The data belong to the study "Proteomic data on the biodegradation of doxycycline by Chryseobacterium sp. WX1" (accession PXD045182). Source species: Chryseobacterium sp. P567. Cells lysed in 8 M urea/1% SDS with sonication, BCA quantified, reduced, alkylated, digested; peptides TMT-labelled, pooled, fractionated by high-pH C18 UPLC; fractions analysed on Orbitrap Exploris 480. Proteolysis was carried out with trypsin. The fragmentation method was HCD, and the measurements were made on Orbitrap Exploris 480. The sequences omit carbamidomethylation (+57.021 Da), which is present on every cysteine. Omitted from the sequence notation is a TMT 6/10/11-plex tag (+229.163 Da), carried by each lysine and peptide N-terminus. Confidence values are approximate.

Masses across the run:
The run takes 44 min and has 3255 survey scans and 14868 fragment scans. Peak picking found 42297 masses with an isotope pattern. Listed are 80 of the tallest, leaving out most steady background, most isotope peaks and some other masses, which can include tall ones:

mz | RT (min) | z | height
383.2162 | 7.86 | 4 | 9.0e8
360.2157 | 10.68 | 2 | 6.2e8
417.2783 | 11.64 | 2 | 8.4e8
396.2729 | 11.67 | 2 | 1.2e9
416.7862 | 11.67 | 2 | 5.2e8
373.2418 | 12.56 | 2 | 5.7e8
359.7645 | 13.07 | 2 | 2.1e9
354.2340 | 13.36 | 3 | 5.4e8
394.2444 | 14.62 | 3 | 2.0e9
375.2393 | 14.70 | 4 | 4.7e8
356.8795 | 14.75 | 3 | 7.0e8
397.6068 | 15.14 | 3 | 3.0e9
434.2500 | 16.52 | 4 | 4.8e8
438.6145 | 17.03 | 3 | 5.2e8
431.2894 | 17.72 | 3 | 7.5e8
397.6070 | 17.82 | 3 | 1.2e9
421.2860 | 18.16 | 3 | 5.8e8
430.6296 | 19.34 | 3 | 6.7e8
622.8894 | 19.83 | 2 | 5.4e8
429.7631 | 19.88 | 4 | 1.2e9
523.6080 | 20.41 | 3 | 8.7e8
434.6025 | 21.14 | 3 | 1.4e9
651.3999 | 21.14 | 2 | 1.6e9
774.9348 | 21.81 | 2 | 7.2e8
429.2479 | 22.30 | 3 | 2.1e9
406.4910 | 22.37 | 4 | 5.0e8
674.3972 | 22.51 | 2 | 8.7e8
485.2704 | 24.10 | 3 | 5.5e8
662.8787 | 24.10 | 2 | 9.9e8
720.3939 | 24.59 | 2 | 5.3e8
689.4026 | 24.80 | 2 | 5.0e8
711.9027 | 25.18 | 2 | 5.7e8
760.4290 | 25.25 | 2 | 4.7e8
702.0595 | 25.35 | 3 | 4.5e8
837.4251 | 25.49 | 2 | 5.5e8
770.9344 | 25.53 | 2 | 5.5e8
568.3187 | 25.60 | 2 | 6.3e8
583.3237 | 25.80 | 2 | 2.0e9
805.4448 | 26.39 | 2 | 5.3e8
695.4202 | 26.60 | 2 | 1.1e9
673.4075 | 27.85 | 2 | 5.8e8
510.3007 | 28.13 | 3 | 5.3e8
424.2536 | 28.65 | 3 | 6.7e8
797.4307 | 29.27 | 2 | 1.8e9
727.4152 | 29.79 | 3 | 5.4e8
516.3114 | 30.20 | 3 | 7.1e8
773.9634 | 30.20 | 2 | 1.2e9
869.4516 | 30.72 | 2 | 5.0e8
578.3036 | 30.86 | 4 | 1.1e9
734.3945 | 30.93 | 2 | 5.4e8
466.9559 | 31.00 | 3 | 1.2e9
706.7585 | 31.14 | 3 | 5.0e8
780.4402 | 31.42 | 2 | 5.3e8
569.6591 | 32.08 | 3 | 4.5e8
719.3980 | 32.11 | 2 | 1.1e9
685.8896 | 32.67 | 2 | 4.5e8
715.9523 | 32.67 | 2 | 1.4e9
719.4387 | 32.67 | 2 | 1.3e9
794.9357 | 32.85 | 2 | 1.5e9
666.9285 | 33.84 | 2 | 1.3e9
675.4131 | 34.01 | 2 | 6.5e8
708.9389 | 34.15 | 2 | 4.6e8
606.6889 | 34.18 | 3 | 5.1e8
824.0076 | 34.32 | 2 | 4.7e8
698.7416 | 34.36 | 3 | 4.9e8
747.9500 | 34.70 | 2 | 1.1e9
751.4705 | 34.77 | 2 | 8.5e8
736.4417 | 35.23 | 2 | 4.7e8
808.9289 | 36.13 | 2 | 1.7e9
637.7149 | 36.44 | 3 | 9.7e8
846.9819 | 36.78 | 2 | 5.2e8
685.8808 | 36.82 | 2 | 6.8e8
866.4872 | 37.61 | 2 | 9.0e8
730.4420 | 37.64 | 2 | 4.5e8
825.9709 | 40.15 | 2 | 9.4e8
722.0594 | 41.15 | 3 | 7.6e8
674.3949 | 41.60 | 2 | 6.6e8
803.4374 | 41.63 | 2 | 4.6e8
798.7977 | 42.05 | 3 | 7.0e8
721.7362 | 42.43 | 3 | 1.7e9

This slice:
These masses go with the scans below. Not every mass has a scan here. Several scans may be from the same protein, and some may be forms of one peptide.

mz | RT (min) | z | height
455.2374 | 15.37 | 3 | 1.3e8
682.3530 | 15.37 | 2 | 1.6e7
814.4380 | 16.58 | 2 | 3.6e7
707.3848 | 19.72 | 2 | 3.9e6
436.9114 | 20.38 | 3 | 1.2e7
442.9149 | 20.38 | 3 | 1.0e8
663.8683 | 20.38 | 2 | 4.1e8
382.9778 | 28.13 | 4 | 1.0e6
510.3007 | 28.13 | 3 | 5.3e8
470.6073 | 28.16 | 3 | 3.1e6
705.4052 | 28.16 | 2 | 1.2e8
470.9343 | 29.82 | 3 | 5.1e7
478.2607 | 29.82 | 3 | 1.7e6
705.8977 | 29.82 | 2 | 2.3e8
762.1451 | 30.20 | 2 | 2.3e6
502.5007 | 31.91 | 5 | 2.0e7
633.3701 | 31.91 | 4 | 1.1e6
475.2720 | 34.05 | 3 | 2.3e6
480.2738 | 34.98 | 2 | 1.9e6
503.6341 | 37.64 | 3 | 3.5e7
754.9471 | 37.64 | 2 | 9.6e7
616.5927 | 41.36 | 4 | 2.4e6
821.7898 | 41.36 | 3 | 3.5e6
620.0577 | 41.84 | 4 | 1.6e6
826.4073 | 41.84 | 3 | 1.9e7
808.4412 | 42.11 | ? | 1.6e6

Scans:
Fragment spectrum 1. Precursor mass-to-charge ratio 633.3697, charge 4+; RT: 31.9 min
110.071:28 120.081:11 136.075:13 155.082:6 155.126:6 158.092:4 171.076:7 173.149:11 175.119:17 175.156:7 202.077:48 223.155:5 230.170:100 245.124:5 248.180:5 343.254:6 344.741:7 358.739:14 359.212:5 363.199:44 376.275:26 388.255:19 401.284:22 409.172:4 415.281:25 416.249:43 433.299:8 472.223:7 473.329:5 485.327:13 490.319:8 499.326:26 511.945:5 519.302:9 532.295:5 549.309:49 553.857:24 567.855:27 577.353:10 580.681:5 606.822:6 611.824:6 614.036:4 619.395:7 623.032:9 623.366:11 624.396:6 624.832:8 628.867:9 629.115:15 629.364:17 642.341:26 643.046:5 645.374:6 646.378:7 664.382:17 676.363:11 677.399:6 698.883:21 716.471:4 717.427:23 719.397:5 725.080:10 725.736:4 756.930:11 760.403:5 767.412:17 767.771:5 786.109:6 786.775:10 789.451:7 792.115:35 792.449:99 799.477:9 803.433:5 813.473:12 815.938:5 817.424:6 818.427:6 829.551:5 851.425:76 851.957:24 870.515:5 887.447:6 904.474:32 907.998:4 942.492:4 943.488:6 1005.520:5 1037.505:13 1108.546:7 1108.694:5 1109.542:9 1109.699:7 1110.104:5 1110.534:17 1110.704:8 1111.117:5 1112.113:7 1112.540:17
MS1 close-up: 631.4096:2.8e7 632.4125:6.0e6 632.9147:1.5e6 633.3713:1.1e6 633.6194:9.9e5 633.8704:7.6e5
Assignment: no peptide assigned

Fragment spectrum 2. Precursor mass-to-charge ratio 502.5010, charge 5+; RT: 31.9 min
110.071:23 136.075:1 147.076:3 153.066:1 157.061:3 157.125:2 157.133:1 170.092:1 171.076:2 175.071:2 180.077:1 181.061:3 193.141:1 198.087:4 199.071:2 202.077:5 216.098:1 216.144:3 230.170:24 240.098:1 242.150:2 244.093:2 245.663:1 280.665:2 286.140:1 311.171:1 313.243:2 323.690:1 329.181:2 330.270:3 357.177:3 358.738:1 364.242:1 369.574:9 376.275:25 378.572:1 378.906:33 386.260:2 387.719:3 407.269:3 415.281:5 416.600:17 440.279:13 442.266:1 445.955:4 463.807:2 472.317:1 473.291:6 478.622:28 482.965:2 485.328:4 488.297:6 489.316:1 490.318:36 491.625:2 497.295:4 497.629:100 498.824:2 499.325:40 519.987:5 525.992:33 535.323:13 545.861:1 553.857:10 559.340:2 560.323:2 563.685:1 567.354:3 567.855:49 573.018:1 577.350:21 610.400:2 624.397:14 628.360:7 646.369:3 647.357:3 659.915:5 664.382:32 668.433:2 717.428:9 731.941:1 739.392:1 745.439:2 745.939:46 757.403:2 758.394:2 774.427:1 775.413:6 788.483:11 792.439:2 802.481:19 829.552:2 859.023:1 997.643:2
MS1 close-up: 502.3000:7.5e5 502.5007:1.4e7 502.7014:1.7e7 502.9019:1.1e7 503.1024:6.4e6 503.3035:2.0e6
Assignment: EKLPAHLADGLIQSSNK (very high, 99%)
From: IucA/IucC family siderophore biosynthesis protein (EU348_10535, A0A411DMM2, Chryseobacterium indologenes)
Assignments: 110.071: imm H; 147.076: internal-SS-CO; 157.061: internal-SS-H2O; 175.071: internal-SS; 198.087: internal-QS-H2O; 216.098: internal-QS; 230.170: intact tag; 242.150: internal-IQ; 244.093: internal-ADG; 245.663: y2++; 280.665: y3-NH3++; 286.140: internal-DGL; 311.171: internal-IQS-H2O; 323.690: y4-H2O++; 329.181: internal-IQS; 357.177: internal-LADG; 358.738: b2++; 376.275: y1; 378.906: b6+++; 387.719: y5-H2O++; 415.281: b3++; 416.600: b7+++; 440.279: b8+++; 442.266: internal-LIQS; 463.807: b4++; 473.291: y2-NH3; 478.622: b9+++; 490.318: y2; 497.629: b10+++; 499.325: b5++; 535.323: b11+++; 559.340: y3-H2O; 560.323: y3-NH3; 567.855: b6++; 573.018: b12+++; 577.350: y3; 624.397: b7++; 646.369: y4-H2O; 647.357: y4-NH3; 659.915: b8++; 664.382: y4; 717.428: b9++; 745.939: b10++; 774.427: y5-H2O; 775.413: y5-NH3; 792.439: y5; 802.481: b11++; 829.552: b3; 859.023: b12++; 997.643: b5

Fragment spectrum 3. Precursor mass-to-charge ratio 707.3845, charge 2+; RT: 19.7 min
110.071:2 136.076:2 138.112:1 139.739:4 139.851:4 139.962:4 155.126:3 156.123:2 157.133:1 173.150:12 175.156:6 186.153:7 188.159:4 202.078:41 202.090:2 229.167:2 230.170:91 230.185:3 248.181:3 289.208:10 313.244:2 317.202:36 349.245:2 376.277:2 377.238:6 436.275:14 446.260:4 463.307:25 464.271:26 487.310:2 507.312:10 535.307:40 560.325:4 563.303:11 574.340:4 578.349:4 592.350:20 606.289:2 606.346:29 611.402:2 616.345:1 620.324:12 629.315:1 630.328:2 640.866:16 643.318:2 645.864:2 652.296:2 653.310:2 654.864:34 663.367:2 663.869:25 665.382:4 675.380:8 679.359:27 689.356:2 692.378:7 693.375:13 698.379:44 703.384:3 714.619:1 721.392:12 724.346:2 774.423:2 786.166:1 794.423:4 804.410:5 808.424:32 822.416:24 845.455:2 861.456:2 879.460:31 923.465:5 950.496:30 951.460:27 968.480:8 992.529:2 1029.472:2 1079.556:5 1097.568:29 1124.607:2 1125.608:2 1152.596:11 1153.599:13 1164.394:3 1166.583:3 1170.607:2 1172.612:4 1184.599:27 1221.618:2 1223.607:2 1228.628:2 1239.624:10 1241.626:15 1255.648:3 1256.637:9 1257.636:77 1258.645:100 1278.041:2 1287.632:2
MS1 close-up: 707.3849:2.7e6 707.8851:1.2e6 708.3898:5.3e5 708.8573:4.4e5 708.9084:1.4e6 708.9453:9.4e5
Assignment: SFAASEEKS (very high, 99%)
From: 30S ribosomal protein THX (EG352_12575, A0AAD1DVV0, Chryseobacterium indologenes)
Assignments: 230.170: intact tag; 289.208: a1; 317.202: b1; 436.275: a2; 446.260: b2-H2O; 463.307: y2; 464.271: b2; 487.310: internal-EK; 507.312: a3; 535.307: b3; 574.340: y3-H2O; 578.349: a4; 592.350: y3; 606.346: b4; 645.864: b8-H2O++; 654.864: b8++; 665.382: a5; 693.375: b5; 698.379: parent-H2O++; 703.384: y4-H2O; 721.392: y4; 794.423: a6; 804.410: b6-H2O; 808.424: y5; 822.416: b6; 861.456: y6-H2O; 879.460: y6; 923.465: a7; 950.496: y7; 951.460: b7; 1079.556: y8-H2O; 1097.568: y8

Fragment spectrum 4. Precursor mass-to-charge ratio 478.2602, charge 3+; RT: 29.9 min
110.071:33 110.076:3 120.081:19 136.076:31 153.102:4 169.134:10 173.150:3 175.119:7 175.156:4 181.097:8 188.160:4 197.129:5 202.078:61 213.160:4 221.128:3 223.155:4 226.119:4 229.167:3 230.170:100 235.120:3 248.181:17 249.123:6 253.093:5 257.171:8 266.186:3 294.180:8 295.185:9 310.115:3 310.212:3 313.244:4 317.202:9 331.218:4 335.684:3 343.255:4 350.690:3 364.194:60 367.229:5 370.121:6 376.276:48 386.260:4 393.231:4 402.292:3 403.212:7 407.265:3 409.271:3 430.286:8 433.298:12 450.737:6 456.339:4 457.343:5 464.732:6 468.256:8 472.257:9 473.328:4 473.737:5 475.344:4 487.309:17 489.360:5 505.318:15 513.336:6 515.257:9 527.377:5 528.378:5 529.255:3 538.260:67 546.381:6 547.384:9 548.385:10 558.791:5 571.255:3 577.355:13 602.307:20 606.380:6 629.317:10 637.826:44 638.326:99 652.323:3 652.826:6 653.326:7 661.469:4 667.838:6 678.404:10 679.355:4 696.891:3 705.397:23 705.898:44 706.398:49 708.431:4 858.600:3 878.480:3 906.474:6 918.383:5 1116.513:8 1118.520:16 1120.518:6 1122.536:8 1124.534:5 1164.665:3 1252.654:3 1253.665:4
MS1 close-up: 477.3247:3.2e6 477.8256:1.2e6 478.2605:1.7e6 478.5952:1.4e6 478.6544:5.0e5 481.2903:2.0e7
Assignment: SLFEAEEK and a sodium ion in place of a proton (+21.982 Da), position not fixed by the fragments (high, 90%)
From: Proline--tRNA ligase (proS, A0A1Z3VYB5, Chryseobacterium indologenes)
Assignments: 120.081: imm F; 230.170: intact tag; 317.202: b1; 364.194: y4++; 376.276: y1; 402.292: a2; 430.286: b2; 472.257: parent-H2O+++; 487.309: y2-H2O; 505.318: y2; 558.791: y7++; 577.355: b3; 638.326: y3-H2O; 678.404: a4; 706.398: b4

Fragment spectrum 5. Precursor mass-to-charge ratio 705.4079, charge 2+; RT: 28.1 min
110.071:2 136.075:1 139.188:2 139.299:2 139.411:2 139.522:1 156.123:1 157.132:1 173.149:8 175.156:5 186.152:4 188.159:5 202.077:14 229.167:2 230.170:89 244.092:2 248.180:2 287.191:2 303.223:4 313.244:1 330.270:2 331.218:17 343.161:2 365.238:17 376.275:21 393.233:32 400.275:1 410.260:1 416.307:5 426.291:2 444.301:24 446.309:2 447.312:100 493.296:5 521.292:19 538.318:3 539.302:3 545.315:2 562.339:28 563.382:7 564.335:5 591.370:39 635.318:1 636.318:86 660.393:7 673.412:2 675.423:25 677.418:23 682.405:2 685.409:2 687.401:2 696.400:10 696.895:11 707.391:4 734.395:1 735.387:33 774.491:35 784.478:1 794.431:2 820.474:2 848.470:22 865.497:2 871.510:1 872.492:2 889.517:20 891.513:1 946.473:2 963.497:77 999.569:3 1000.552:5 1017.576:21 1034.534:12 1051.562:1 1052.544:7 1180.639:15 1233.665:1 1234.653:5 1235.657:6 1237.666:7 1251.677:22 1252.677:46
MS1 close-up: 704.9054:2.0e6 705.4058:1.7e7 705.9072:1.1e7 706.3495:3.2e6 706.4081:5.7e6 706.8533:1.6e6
Assignment: YQDVIDAK (very high, 99%)
From: Nitrogen fixation protein FixH (EG352_13710, A0AAD0Z121, Chryseobacterium indologenes)
Assignments: 136.075: imm Y; 230.170: intact tag; 244.092: internal-QD; 343.161: internal-QDV; 365.238: a1; 376.275: y1; 393.233: b1; 447.312: y2; 493.296: a2; 521.292: b2; 545.315: y3-NH3; 562.339: y3; 636.318: b3; 675.423: y4; 696.400: parent-H2O++; 696.895: parent-NH3++; 707.391: a4; 735.387: b4; 774.491: y5; 820.474: a5; 848.470: b5; 871.510: y6-H2O; 872.492: y6-NH3; 889.517: y6; 946.473: b6-NH3; 963.497: b6; 999.569: y7-H2O; 1000.552: y7-NH3; 1017.576: y7; 1034.534: b7

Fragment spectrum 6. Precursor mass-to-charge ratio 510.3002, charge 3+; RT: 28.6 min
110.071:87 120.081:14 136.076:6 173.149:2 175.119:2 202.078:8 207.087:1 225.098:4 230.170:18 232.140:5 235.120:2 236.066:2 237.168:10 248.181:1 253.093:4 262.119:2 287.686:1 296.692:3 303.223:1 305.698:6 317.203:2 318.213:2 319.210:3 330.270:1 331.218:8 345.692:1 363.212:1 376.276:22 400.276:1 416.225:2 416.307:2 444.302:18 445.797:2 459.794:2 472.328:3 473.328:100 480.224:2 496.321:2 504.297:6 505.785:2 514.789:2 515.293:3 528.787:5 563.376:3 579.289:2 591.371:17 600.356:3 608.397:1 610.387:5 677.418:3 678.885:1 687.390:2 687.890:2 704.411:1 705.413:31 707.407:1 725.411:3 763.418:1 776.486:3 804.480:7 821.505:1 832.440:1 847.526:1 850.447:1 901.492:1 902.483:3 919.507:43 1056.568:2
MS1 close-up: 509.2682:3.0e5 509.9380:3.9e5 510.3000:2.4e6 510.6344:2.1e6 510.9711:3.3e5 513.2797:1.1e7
Assignment: TLFNVDHPK (very high, 99%)
From: IucA/IucC family siderophore biosynthesis protein (EU348_10535, A0A411DMM2, Chryseobacterium indologenes)
Assignments: 110.071: imm H; 120.081: imm F; 225.098: internal-DH-CO; 230.170: intact tag; 235.120: internal-HP; 237.168: y2++; 253.093: internal-DH; 262.119: internal-FN; 303.223: a1; 305.698: y3++; 331.218: b1; 363.212: y4++; 376.276: y1; 416.307: a2; 444.302: b2; 473.328: y2; 504.297: parent-H2O+++; 528.787: b7++; 563.376: a3; 591.371: b3; 610.387: y3; 677.418: a4; 705.413: b4; 707.407: y4-H2O; 725.411: y4; 776.486: a5; 804.480: b5; 901.492: b6-H2O; 902.483: b6-NH3; 919.507: b6; 1056.568: b7

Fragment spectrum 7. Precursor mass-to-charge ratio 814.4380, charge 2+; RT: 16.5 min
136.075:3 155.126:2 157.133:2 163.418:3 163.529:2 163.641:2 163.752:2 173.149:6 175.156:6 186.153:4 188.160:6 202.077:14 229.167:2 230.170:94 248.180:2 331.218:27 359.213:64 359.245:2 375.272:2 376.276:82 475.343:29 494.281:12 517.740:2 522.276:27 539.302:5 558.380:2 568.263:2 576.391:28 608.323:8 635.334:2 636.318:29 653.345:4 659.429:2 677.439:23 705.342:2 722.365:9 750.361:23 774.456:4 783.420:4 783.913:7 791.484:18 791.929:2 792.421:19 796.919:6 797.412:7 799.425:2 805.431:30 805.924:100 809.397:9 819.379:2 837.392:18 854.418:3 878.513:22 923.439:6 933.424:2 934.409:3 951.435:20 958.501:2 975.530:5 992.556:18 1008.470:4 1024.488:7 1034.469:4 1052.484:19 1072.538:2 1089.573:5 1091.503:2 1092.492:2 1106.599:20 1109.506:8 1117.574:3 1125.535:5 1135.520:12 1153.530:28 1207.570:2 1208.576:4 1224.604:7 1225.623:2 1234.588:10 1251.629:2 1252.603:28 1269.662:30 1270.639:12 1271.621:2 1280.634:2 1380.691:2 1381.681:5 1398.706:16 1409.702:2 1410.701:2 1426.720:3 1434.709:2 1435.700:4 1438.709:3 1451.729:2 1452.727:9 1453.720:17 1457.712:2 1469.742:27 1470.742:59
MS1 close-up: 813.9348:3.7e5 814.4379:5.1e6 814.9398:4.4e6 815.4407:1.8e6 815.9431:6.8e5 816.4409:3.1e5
Assignment: EYNNSNTTVK (very high, 99%)
From: Nitrogen fixation protein FixH (EG352_13710, A0AAD0Z121, Chryseobacterium indologenes)
Assignments: 136.075: imm Y; 230.170: intact tag; 331.218: a1; 359.213: b1; 359.245: y1-NH3; 376.276: y1; 475.343: y2; 494.281: a2; 522.276: b2; 558.380: y3-H2O; 576.391: y3; 608.323: a3; 635.334: y9++; 636.318: b3; 659.429: y4-H2O; 677.439: y4; 722.365: a4; 750.361: b4; 774.456: y5-NH3; 791.484: y5; 805.431: parent-H2O++; 805.924: parent-NH3++; 809.397: a5; 819.379: b5-H2O; 837.392: b5; 878.513: y6; 923.439: a6; 933.424: b6-H2O; 934.409: b6-NH3; 951.435: b6; 975.530: y7-NH3; 992.556: y7; 1024.488: a7; 1034.469: b7-H2O; 1052.484: b7; 1089.573: y8-NH3; 1106.599: y8; 1125.535: a8; 1135.520: b8-H2O; 1153.530: b8; 1224.604: a9; 1234.588: b9-H2O; 1252.603: b9; 1269.662: y9

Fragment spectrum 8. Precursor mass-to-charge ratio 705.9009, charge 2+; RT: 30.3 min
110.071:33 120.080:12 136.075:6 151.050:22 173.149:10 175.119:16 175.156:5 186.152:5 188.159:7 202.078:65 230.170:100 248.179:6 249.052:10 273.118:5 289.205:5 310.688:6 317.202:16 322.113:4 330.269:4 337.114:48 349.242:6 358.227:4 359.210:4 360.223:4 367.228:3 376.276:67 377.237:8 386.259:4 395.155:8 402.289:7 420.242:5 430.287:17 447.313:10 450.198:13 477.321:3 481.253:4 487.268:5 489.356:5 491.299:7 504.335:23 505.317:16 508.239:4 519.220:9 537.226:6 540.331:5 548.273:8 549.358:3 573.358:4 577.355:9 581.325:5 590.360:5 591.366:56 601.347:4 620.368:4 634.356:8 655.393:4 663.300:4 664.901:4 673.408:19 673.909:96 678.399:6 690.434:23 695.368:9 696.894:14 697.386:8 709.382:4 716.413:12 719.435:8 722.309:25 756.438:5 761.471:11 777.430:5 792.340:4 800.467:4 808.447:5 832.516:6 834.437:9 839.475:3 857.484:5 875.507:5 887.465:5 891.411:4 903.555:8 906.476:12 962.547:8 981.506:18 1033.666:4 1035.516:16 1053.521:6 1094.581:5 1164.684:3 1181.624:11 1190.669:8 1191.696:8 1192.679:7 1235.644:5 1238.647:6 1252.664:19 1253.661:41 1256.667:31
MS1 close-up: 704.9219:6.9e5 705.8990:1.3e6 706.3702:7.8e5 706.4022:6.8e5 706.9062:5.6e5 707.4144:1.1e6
Against scan 4, the neutral mass is about 21.97 Da lighter. Recurring here: scan 4's b1, b2, b3, y1 and y2.
Assignment: SLFEAEEK (high, 95%)
From: Proline--tRNA ligase (proS, A0A1Z3VYB5, Chryseobacterium indologenes)
Assignments: 120.080: imm F; 230.170: intact tag; 289.205: a1; 317.202: b1; 376.276: y1; 402.289: a2; 430.287: b2; 505.317: y2; 549.358: a3; 577.355: b3; 634.356: y3; 696.894: parent-H2O++; 697.386: parent-NH3++; 777.430: b5; 834.437: y5; 906.476: b6; 981.506: y6; 1035.516: b7; 1094.581: y7

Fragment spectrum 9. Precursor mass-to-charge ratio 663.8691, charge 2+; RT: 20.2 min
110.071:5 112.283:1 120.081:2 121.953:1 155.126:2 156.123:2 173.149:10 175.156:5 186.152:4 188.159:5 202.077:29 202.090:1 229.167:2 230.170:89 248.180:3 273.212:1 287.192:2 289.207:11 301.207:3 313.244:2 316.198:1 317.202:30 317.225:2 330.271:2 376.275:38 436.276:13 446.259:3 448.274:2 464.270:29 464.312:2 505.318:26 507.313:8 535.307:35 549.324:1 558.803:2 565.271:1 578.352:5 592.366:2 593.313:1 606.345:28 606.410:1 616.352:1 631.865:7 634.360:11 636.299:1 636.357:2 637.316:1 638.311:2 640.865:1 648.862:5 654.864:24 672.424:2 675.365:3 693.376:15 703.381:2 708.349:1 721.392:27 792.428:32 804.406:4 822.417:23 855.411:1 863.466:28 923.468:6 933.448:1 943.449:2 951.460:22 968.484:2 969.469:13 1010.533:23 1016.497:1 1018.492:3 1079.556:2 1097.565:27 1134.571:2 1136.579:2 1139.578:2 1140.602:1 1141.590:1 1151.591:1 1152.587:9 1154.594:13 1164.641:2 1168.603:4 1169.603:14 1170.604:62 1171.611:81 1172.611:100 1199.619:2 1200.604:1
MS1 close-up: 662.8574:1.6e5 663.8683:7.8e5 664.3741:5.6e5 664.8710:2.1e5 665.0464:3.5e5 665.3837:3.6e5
Relative to scan 3, this peptide measures about 87.03 Da lighter. Shared peaks include that scan's b1, b2, b3, b4, b5, b6 and b7. Shifted by that mass: scan 3's y2 to 376.275 (y1 here), y3 to 505.318 (y2 here), y4 to 634.360 (y3 here), y5 to 721.392 (y4 here), y6 to 792.428 (y5 here).
Assignment: SFAASEEK (very high, 99%)
From: 30S ribosomal protein THX (EG352_12575, A0AAD1DVV0, Chryseobacterium indologenes)
Assignments: 120.081: imm F; 230.170: intact tag; 289.207: a1; 317.202: b1; 376.275: y1; 436.276: a2; 446.259: b2-H2O; 464.270: b2; 505.318: y2; 507.313: a3; 535.307: b3; 578.352: a4; 606.345: b4; 616.352: y3-H2O; 634.360: y3; 654.864: parent-H2O++; 675.365: b5-H2O; 693.376: b5; 703.381: y4-H2O; 721.392: y4; 792.428: y5; 804.406: b6-H2O; 822.417: b6; 863.466: y6; 923.468: a7; 933.448: b7-H2O; 951.460: b7; 1010.533: y7

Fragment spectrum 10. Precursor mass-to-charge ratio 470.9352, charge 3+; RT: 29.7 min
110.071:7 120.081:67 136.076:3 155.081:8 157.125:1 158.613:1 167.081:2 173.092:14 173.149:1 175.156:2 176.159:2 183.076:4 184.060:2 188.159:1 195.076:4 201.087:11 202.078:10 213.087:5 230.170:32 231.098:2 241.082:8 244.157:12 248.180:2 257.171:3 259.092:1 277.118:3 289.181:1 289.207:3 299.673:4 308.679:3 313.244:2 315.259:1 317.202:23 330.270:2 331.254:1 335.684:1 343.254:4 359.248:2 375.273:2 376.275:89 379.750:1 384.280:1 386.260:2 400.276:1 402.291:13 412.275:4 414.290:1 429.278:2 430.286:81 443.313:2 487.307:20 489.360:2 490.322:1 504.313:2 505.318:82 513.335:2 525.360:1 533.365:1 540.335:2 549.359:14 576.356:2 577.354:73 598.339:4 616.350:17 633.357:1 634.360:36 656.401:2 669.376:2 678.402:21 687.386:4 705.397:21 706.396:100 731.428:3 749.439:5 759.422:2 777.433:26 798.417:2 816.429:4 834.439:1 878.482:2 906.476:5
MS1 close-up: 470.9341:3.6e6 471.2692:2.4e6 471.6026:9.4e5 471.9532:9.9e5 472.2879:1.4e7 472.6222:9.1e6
Same neutral mass as scan 8, in a different charge state. The peaks in common include that scan's b2, b3, b5, b6, y1, y2, y3 and y5.
Assignment: SLFEAEEK (very high, 99%)
From: Proline--tRNA ligase (proS, A0A1Z3VYB5, Chryseobacterium indologenes)
Assignments: 120.081: imm F; 173.092: internal-EA-CO; 183.076: internal-EA-H2O; 201.087: internal-EA; 230.170: intact tag; 231.098: internal-EE-CO; 241.082: internal-EE-H2O; 244.157: y2-H2O++; 259.092: internal-EE; 277.118: internal-FE; 289.207: a1; 308.679: y3-H2O++; 317.202: b1; 359.248: y1-NH3; 376.275: y1; 402.291: a2; 412.275: b2-H2O; 430.286: b2; 487.307: y2-H2O; 505.318: y2; 549.359: a3; 577.354: b3; 616.350: y3-H2O; 634.360: y3; 678.402: a4; 687.386: y4-H2O; 705.397: y4; 706.396: b4; 749.439: a5; 759.422: b5-H2O; 777.433: b5; 816.429: y5-H2O; 834.439: y5; 878.482: a6; 906.476: b6

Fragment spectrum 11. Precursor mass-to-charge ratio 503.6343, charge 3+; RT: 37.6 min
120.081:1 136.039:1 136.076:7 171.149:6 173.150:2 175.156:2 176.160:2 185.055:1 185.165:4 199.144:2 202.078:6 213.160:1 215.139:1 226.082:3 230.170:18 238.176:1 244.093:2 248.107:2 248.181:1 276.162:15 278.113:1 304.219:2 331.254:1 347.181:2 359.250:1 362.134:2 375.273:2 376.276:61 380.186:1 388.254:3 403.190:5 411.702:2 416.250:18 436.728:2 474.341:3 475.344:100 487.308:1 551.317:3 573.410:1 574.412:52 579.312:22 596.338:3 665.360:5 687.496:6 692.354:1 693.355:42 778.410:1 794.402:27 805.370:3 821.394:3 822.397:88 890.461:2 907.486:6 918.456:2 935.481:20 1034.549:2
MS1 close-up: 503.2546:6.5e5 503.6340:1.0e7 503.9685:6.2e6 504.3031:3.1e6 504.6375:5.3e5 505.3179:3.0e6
Assignment: WYNELVVK (very high, 99%)
From: Proline--tRNA ligase (proS, A0A1Z3VYB5, Chryseobacterium indologenes)
Assignments: 136.076: imm Y; 171.149: internal-VV-CO; 185.165: internal-LV-CO; 199.144: internal-VV; 213.160: internal-LV; 226.082: internal-NE-H2O; 230.170: intact tag; 238.176: y2++; 244.093: internal-NE; 278.113: internal-YN; 359.250: y1-NH3; 376.276: y1; 388.254: a1; 416.250: b1; 475.344: y2; 551.317: a2; 574.412: y3; 579.312: b2; 665.360: a3; 687.496: y4; 693.355: b3; 794.402: a4; 805.370: b4-NH3; 822.397: b4; 907.486: a5; 918.456: b5-NH3; 935.481: b5; 1034.549: b6

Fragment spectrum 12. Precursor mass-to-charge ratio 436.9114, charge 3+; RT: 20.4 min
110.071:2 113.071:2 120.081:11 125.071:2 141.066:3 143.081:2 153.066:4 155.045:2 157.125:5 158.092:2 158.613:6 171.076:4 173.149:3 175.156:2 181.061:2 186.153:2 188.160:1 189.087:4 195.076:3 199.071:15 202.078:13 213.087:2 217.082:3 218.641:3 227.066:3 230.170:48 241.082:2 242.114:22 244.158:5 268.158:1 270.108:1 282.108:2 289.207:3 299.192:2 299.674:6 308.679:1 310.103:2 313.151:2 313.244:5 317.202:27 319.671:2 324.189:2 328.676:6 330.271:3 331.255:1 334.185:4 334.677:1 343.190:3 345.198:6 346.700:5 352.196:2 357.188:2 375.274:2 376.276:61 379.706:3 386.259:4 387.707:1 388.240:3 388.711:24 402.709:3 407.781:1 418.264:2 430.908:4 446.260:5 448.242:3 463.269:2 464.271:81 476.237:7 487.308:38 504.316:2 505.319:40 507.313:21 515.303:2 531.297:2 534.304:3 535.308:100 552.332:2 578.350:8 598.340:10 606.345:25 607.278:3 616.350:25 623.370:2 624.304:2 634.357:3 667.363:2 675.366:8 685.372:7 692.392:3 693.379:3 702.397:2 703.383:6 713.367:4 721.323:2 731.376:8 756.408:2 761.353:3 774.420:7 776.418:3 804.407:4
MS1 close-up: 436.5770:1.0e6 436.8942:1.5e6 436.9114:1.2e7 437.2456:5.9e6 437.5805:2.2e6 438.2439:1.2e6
Against scan 9, the neutral mass is about 18.01 Da lighter. Shared peaks include that scan's b1, b2, b3, b4, b5, y1 and y2. Shifted by that mass: scan 9's b6 to 804.407, y3 to 616.350, y4 to 703.383, y5 to 774.420.
Assignment: SFAASE(-18.01)EK (high, 85%)
From: 30S ribosomal protein THX (EG352_12575, A0AAD1DVV0, Chryseobacterium indologenes)
Assignments: 120.081: imm F; 143.081: internal-AA; 171.076: internal-SE(-18.01)-CO; 181.061: internal-SE(-18.01)-H2O; 199.071: internal-SE(-18.01); 213.087: internal-E(-18.01)E-CO; 230.170: intact tag; 241.082: internal-E(-18.01)E; 244.158: y2-H2O++; 270.108: internal-ASE(-18.01); 289.207: a1; 299.674: y3-H2O++; 308.679: y3++; 317.202: b1; 343.190: y4-H2O++; 352.196: y4++; 376.276: y1; 430.908: parent-H2O+++; 446.260: b2-H2O; 464.271: b2; 487.308: y2-H2O; 505.319: y2; 507.313: a3; 535.308: b3; 578.350: a4; 598.340: y3-H2O; 606.345: b4; 616.350: y3; 675.366: b5-H2O; 685.372: y4-H2O; 693.379: b5; 703.383: y4; 756.408: y5-H2O; 774.420: y5; 776.418: a6; 804.407: b6

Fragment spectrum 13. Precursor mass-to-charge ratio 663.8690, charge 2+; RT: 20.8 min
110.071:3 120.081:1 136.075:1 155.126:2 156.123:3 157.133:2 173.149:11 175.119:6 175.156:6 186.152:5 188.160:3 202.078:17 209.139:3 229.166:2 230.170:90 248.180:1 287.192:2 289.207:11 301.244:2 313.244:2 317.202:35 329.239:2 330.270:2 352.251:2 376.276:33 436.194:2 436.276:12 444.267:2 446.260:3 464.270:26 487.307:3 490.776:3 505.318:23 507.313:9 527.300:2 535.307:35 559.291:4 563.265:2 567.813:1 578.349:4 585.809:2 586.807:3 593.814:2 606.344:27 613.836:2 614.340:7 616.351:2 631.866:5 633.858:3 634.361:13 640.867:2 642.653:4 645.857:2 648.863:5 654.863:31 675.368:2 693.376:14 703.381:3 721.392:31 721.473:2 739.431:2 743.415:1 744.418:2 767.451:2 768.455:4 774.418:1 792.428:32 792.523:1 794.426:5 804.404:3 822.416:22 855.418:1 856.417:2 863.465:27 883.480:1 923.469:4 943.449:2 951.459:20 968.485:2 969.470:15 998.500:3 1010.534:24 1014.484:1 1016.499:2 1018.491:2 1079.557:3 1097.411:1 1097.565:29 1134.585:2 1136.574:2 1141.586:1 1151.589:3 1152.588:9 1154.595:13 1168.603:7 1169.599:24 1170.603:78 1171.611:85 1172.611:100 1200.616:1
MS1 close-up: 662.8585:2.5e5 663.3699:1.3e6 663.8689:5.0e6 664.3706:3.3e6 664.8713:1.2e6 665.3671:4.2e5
The same precursor as scan 9. The peaks in common include scan 9's b7, y1, y2, y3, y4, y5, y6 and y7.
Assignment: SFAASEEK (very high, 99%)
From: 30S ribosomal protein THX (EG352_12575, A0AAD1DVV0, Chryseobacterium indologenes)
Assignments: 120.081: imm F; 230.170: intact tag; 289.207: a1; 317.202: b1; 376.276: y1; 436.276: a2; 446.260: b2-H2O; 464.270: b2; 487.307: y2-H2O; 505.318: y2; 507.313: a3; 535.307: b3; 578.349: a4; 606.344: b4; 616.351: y3-H2O; 634.361: y3; 654.863: parent-H2O++; 675.368: b5-H2O; 693.376: b5; 703.381: y4-H2O; 721.392: y4; 774.418: y5-H2O; 792.428: y5; 794.426: a6; 804.404: b6-H2O; 822.416: b6; 863.465: y6; 923.469: a7; 951.459: b7; 1010.534: y7

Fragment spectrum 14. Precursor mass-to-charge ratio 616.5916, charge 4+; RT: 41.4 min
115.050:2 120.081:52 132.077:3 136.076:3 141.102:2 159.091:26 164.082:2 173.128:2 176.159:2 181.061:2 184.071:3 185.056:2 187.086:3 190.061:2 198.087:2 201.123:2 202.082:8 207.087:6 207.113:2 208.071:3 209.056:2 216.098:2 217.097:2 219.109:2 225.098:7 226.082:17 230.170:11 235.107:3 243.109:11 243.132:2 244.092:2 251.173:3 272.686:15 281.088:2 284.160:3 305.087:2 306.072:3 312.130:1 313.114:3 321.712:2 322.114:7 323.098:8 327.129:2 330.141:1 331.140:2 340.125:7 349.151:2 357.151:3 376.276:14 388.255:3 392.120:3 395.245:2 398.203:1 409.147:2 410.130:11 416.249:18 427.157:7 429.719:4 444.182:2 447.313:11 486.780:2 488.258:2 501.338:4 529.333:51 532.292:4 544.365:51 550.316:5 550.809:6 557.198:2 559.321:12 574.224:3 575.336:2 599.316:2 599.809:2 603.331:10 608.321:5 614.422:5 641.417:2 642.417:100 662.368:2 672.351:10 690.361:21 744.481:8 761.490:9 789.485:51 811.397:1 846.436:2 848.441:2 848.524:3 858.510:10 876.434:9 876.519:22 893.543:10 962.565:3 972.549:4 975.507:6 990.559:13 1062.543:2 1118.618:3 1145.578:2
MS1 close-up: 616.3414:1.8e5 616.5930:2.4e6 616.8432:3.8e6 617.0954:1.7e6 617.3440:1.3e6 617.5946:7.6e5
Assignment: TSNASWVSTLENTVTVPAK (very high, 99%)
From: DUF916 domain-containing protein (EU348_00705, A0A411DTW3, Chryseobacterium indologenes)
Assignments: 159.091: imm W; 230.170: intact tag; 272.686: y3++; 376.276: y1; 447.313: y2; 532.292: b3; 544.365: y3; 575.336: a4; 603.331: b4; 662.368: a5; 672.351: b5-H2O; 690.361: b5; 744.481: y5; 848.441: a6; 876.434: b6; 975.507: b7; 1062.543: b8; 1145.578: b9-H2O

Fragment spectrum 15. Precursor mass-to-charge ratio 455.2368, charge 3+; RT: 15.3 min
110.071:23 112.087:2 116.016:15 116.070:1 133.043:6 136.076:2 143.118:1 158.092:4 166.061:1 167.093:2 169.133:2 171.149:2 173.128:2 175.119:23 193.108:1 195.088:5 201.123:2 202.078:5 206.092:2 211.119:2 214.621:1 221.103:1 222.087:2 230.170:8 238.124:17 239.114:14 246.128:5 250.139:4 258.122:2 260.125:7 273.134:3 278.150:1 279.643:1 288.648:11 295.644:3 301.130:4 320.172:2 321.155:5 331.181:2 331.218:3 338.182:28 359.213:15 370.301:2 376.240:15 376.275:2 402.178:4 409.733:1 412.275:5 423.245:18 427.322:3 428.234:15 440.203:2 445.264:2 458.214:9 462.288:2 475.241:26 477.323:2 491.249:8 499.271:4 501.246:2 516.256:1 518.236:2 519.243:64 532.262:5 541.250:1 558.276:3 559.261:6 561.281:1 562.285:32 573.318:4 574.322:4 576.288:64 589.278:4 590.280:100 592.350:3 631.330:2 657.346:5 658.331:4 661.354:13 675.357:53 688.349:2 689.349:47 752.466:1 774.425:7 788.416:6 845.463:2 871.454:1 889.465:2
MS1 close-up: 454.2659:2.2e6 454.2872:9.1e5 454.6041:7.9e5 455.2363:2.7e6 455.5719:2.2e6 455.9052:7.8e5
Assignment: ECAVVTHYR (very high, 99%)
From: Proline--tRNA ligase (proS, A0A1Z3VYB5, Chryseobacterium indologenes)
Assignments: 110.071: imm H; 112.087: imm R-NH3; 133.043: imm C(cam); 136.076: imm Y; 158.092: y1-NH3; 173.128: internal-VT-CO; 175.119: y1; 201.123: internal-VT; 211.119: internal-TH-CO; 221.103: internal-TH-H2O; 230.170: intact tag; 238.124: y3++; 239.114: internal-TH; 273.134: internal-HY-CO; 279.643: y4-H2O++; 288.648: y4++; 301.130: internal-HY; 320.172: y2-H2O; 321.155: y2-NH3; 331.218: a1; 338.182: y2; 359.213: b1; 402.178: internal-THY; 458.214: y3-NH3; 475.241: y3; 491.249: a2; 501.246: internal-VTHY; 519.243: b2; 558.276: y4-H2O; 559.261: y4-NH3; 562.285: a3; 576.288: y4; 590.280: b3; 657.346: y5-H2O; 658.331: y5-NH3; 661.354: a4; 675.357: y5; 689.349: b4; 774.425: y6; 788.416: b5; 845.463: y7; 871.454: b6-H2O; 889.465: b6

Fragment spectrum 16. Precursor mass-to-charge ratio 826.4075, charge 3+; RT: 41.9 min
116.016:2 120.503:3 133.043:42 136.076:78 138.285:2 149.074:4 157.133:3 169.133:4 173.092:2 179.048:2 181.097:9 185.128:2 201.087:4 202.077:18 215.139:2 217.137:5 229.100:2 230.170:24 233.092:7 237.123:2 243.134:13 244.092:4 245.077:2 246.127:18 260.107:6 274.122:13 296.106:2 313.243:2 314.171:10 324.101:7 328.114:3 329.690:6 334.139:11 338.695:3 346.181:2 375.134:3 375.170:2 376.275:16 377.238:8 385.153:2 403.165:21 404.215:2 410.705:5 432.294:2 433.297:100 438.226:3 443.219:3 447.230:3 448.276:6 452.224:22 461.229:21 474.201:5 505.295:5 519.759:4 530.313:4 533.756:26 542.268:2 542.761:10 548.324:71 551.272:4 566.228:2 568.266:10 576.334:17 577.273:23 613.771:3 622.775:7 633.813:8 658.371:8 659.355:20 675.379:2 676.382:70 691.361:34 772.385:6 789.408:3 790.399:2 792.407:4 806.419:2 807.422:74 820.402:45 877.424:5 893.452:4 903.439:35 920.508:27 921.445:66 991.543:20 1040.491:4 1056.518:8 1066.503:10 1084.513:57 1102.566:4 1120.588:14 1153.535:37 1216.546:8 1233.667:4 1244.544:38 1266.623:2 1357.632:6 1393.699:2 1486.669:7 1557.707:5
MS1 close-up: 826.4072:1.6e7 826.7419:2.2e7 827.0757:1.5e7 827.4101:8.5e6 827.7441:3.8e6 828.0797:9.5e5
Assignment: FAGADETYCIEALMQDGK (very high, 99%)
From: Proline--tRNA ligase (proS, A0A1Z3VYB5, Chryseobacterium indologenes)
Assignments: 133.043: imm C(cam); 136.076: imm Y; 157.133: internal-AL-CO; 173.092: internal-EA-CO; 185.128: internal-AL; 201.087: internal-EA; 215.139: internal-IE-CO; 230.170: intact tag; 243.134: internal-IE; 244.092: internal-QD; 245.077: internal-DE; 246.127: internal-CI-CO; 260.107: internal-MQ; 274.122: internal-CI; 296.106: internal-YC-CO; 314.171: internal-IEA; 324.101: internal-YC; 329.690: y4-H2O++; 338.695: y4++; 375.134: internal-MQD; 376.275: y1; 377.238: b1; 385.153: internal-CIE-H2O; 403.165: internal-CIE; 404.215: y5++; 433.297: y2; 448.276: b2; 474.201: internal-CIEA; 505.295: b3; 530.313: y3-H2O; 548.324: y3; 566.228: internal-YCIE; 576.334: b4; 658.371: y4-H2O; 659.355: y4-NH3; 676.382: y4; 691.361: b5; 789.408: y5-H2O; 790.399: y5-NH3; 792.407: a6; 807.422: y5; 820.402: b6; 893.452: a7; 903.439: b7-H2O; 920.508: y6; 921.445: b7; 991.543: y7; 1056.518: a8; 1066.503: b8-H2O; 1084.513: b8; 1102.566: y8-H2O; 1120.588: y8; 1216.546: a9; 1233.667: y9; 1244.544: b9; 1357.632: b10; 1393.699: y10; 1486.669: b11; 1557.707: b12

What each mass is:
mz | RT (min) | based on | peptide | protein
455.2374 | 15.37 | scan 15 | ECAVVTHYR | proS
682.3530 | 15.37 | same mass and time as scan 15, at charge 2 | ECAVVTHYR | proS
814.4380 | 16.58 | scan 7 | EYNNSNTTVK | Nitrogen fixation protein FixH (A0AAD0Z121)
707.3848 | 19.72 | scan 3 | SFAASEEKS | 30S ribosomal protein THX (A0AAD1DVV0)
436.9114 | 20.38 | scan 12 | SFAASE(-18.01)EK | 30S ribosomal protein THX (A0AAD1DVV0)
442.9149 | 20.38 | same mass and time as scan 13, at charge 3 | SFAASEEK | 30S ribosomal protein THX (A0AAD1DVV0)
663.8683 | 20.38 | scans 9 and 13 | SFAASEEK | 30S ribosomal protein THX (A0AAD1DVV0)
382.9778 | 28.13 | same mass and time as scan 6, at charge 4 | TLFNVDHPK | IucA/IucC family siderophore biosynthesis protein (A0A411DMM2)
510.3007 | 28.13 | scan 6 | TLFNVDHPK | IucA/IucC family siderophore biosynthesis protein (A0A411DMM2)
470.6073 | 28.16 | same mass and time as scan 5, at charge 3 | YQDVIDAK | Nitrogen fixation protein FixH (A0AAD0Z121)
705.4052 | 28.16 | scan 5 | YQDVIDAK | Nitrogen fixation protein FixH (A0AAD0Z121)
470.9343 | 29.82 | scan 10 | SLFEAEEK | proS
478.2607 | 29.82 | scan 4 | SLFEAEEK plus a sodium ion in place of a proton (+21.982 Da), site not determined | proS
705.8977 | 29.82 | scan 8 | SLFEAEEK | proS
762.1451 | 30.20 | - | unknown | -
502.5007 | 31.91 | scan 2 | EKLPAHLADGLIQSSNK | IucA/IucC family siderophore biosynthesis protein (A0A411DMM2)
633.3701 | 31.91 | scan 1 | unknown | -
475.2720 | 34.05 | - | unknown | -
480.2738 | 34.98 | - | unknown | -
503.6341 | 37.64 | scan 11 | WYNELVVK | proS
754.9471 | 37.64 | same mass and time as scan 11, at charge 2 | WYNELVVK | proS
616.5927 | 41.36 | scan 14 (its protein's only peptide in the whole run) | TSNASWVSTLENTVTVPAK | DUF916 domain-containing protein (A0A411DTW3) (rests on one peptide)
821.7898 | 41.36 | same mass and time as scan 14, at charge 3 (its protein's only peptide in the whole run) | TSNASWVSTLENTVTVPAK | DUF916 domain-containing protein (A0A411DTW3) (rests on one peptide)
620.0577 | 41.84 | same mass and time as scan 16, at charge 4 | FAGADETYCIEALMQDGK | proS
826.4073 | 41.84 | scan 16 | FAGADETYCIEALMQDGK | proS
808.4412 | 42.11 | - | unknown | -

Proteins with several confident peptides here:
- Scans 2 and 6: 2 peptides of IucA/IucC family siderophore biosynthesis protein (EU348_10535, A0A411DMM2, Chryseobacterium indologenes). These scans cover residues 280-288 and 475-491 of its 603 residues.
- Scans 3, 9, 12 and 13: 2 peptides of 30S ribosomal protein THX (EG352_12575, A0AAD1DVV0, Chryseobacterium indologenes). These scans cover residues 29-37 of its 39 residues.
- Scans 4, 8, 10, 11, 15 and 16: 4 peptides of Proline--tRNA ligase (proS, A0A1Z3VYB5, Chryseobacterium indologenes). These scans cover residues 14-21, 72-79, 87-95 and 217-234 of its 491 residues.
- Scans 5 and 7: 2 peptides of Nitrogen fixation protein FixH (EG352_13710, A0AAD0Z121, Chryseobacterium indologenes). These scans cover residues 49-56 and 82-91 of its 150 residues.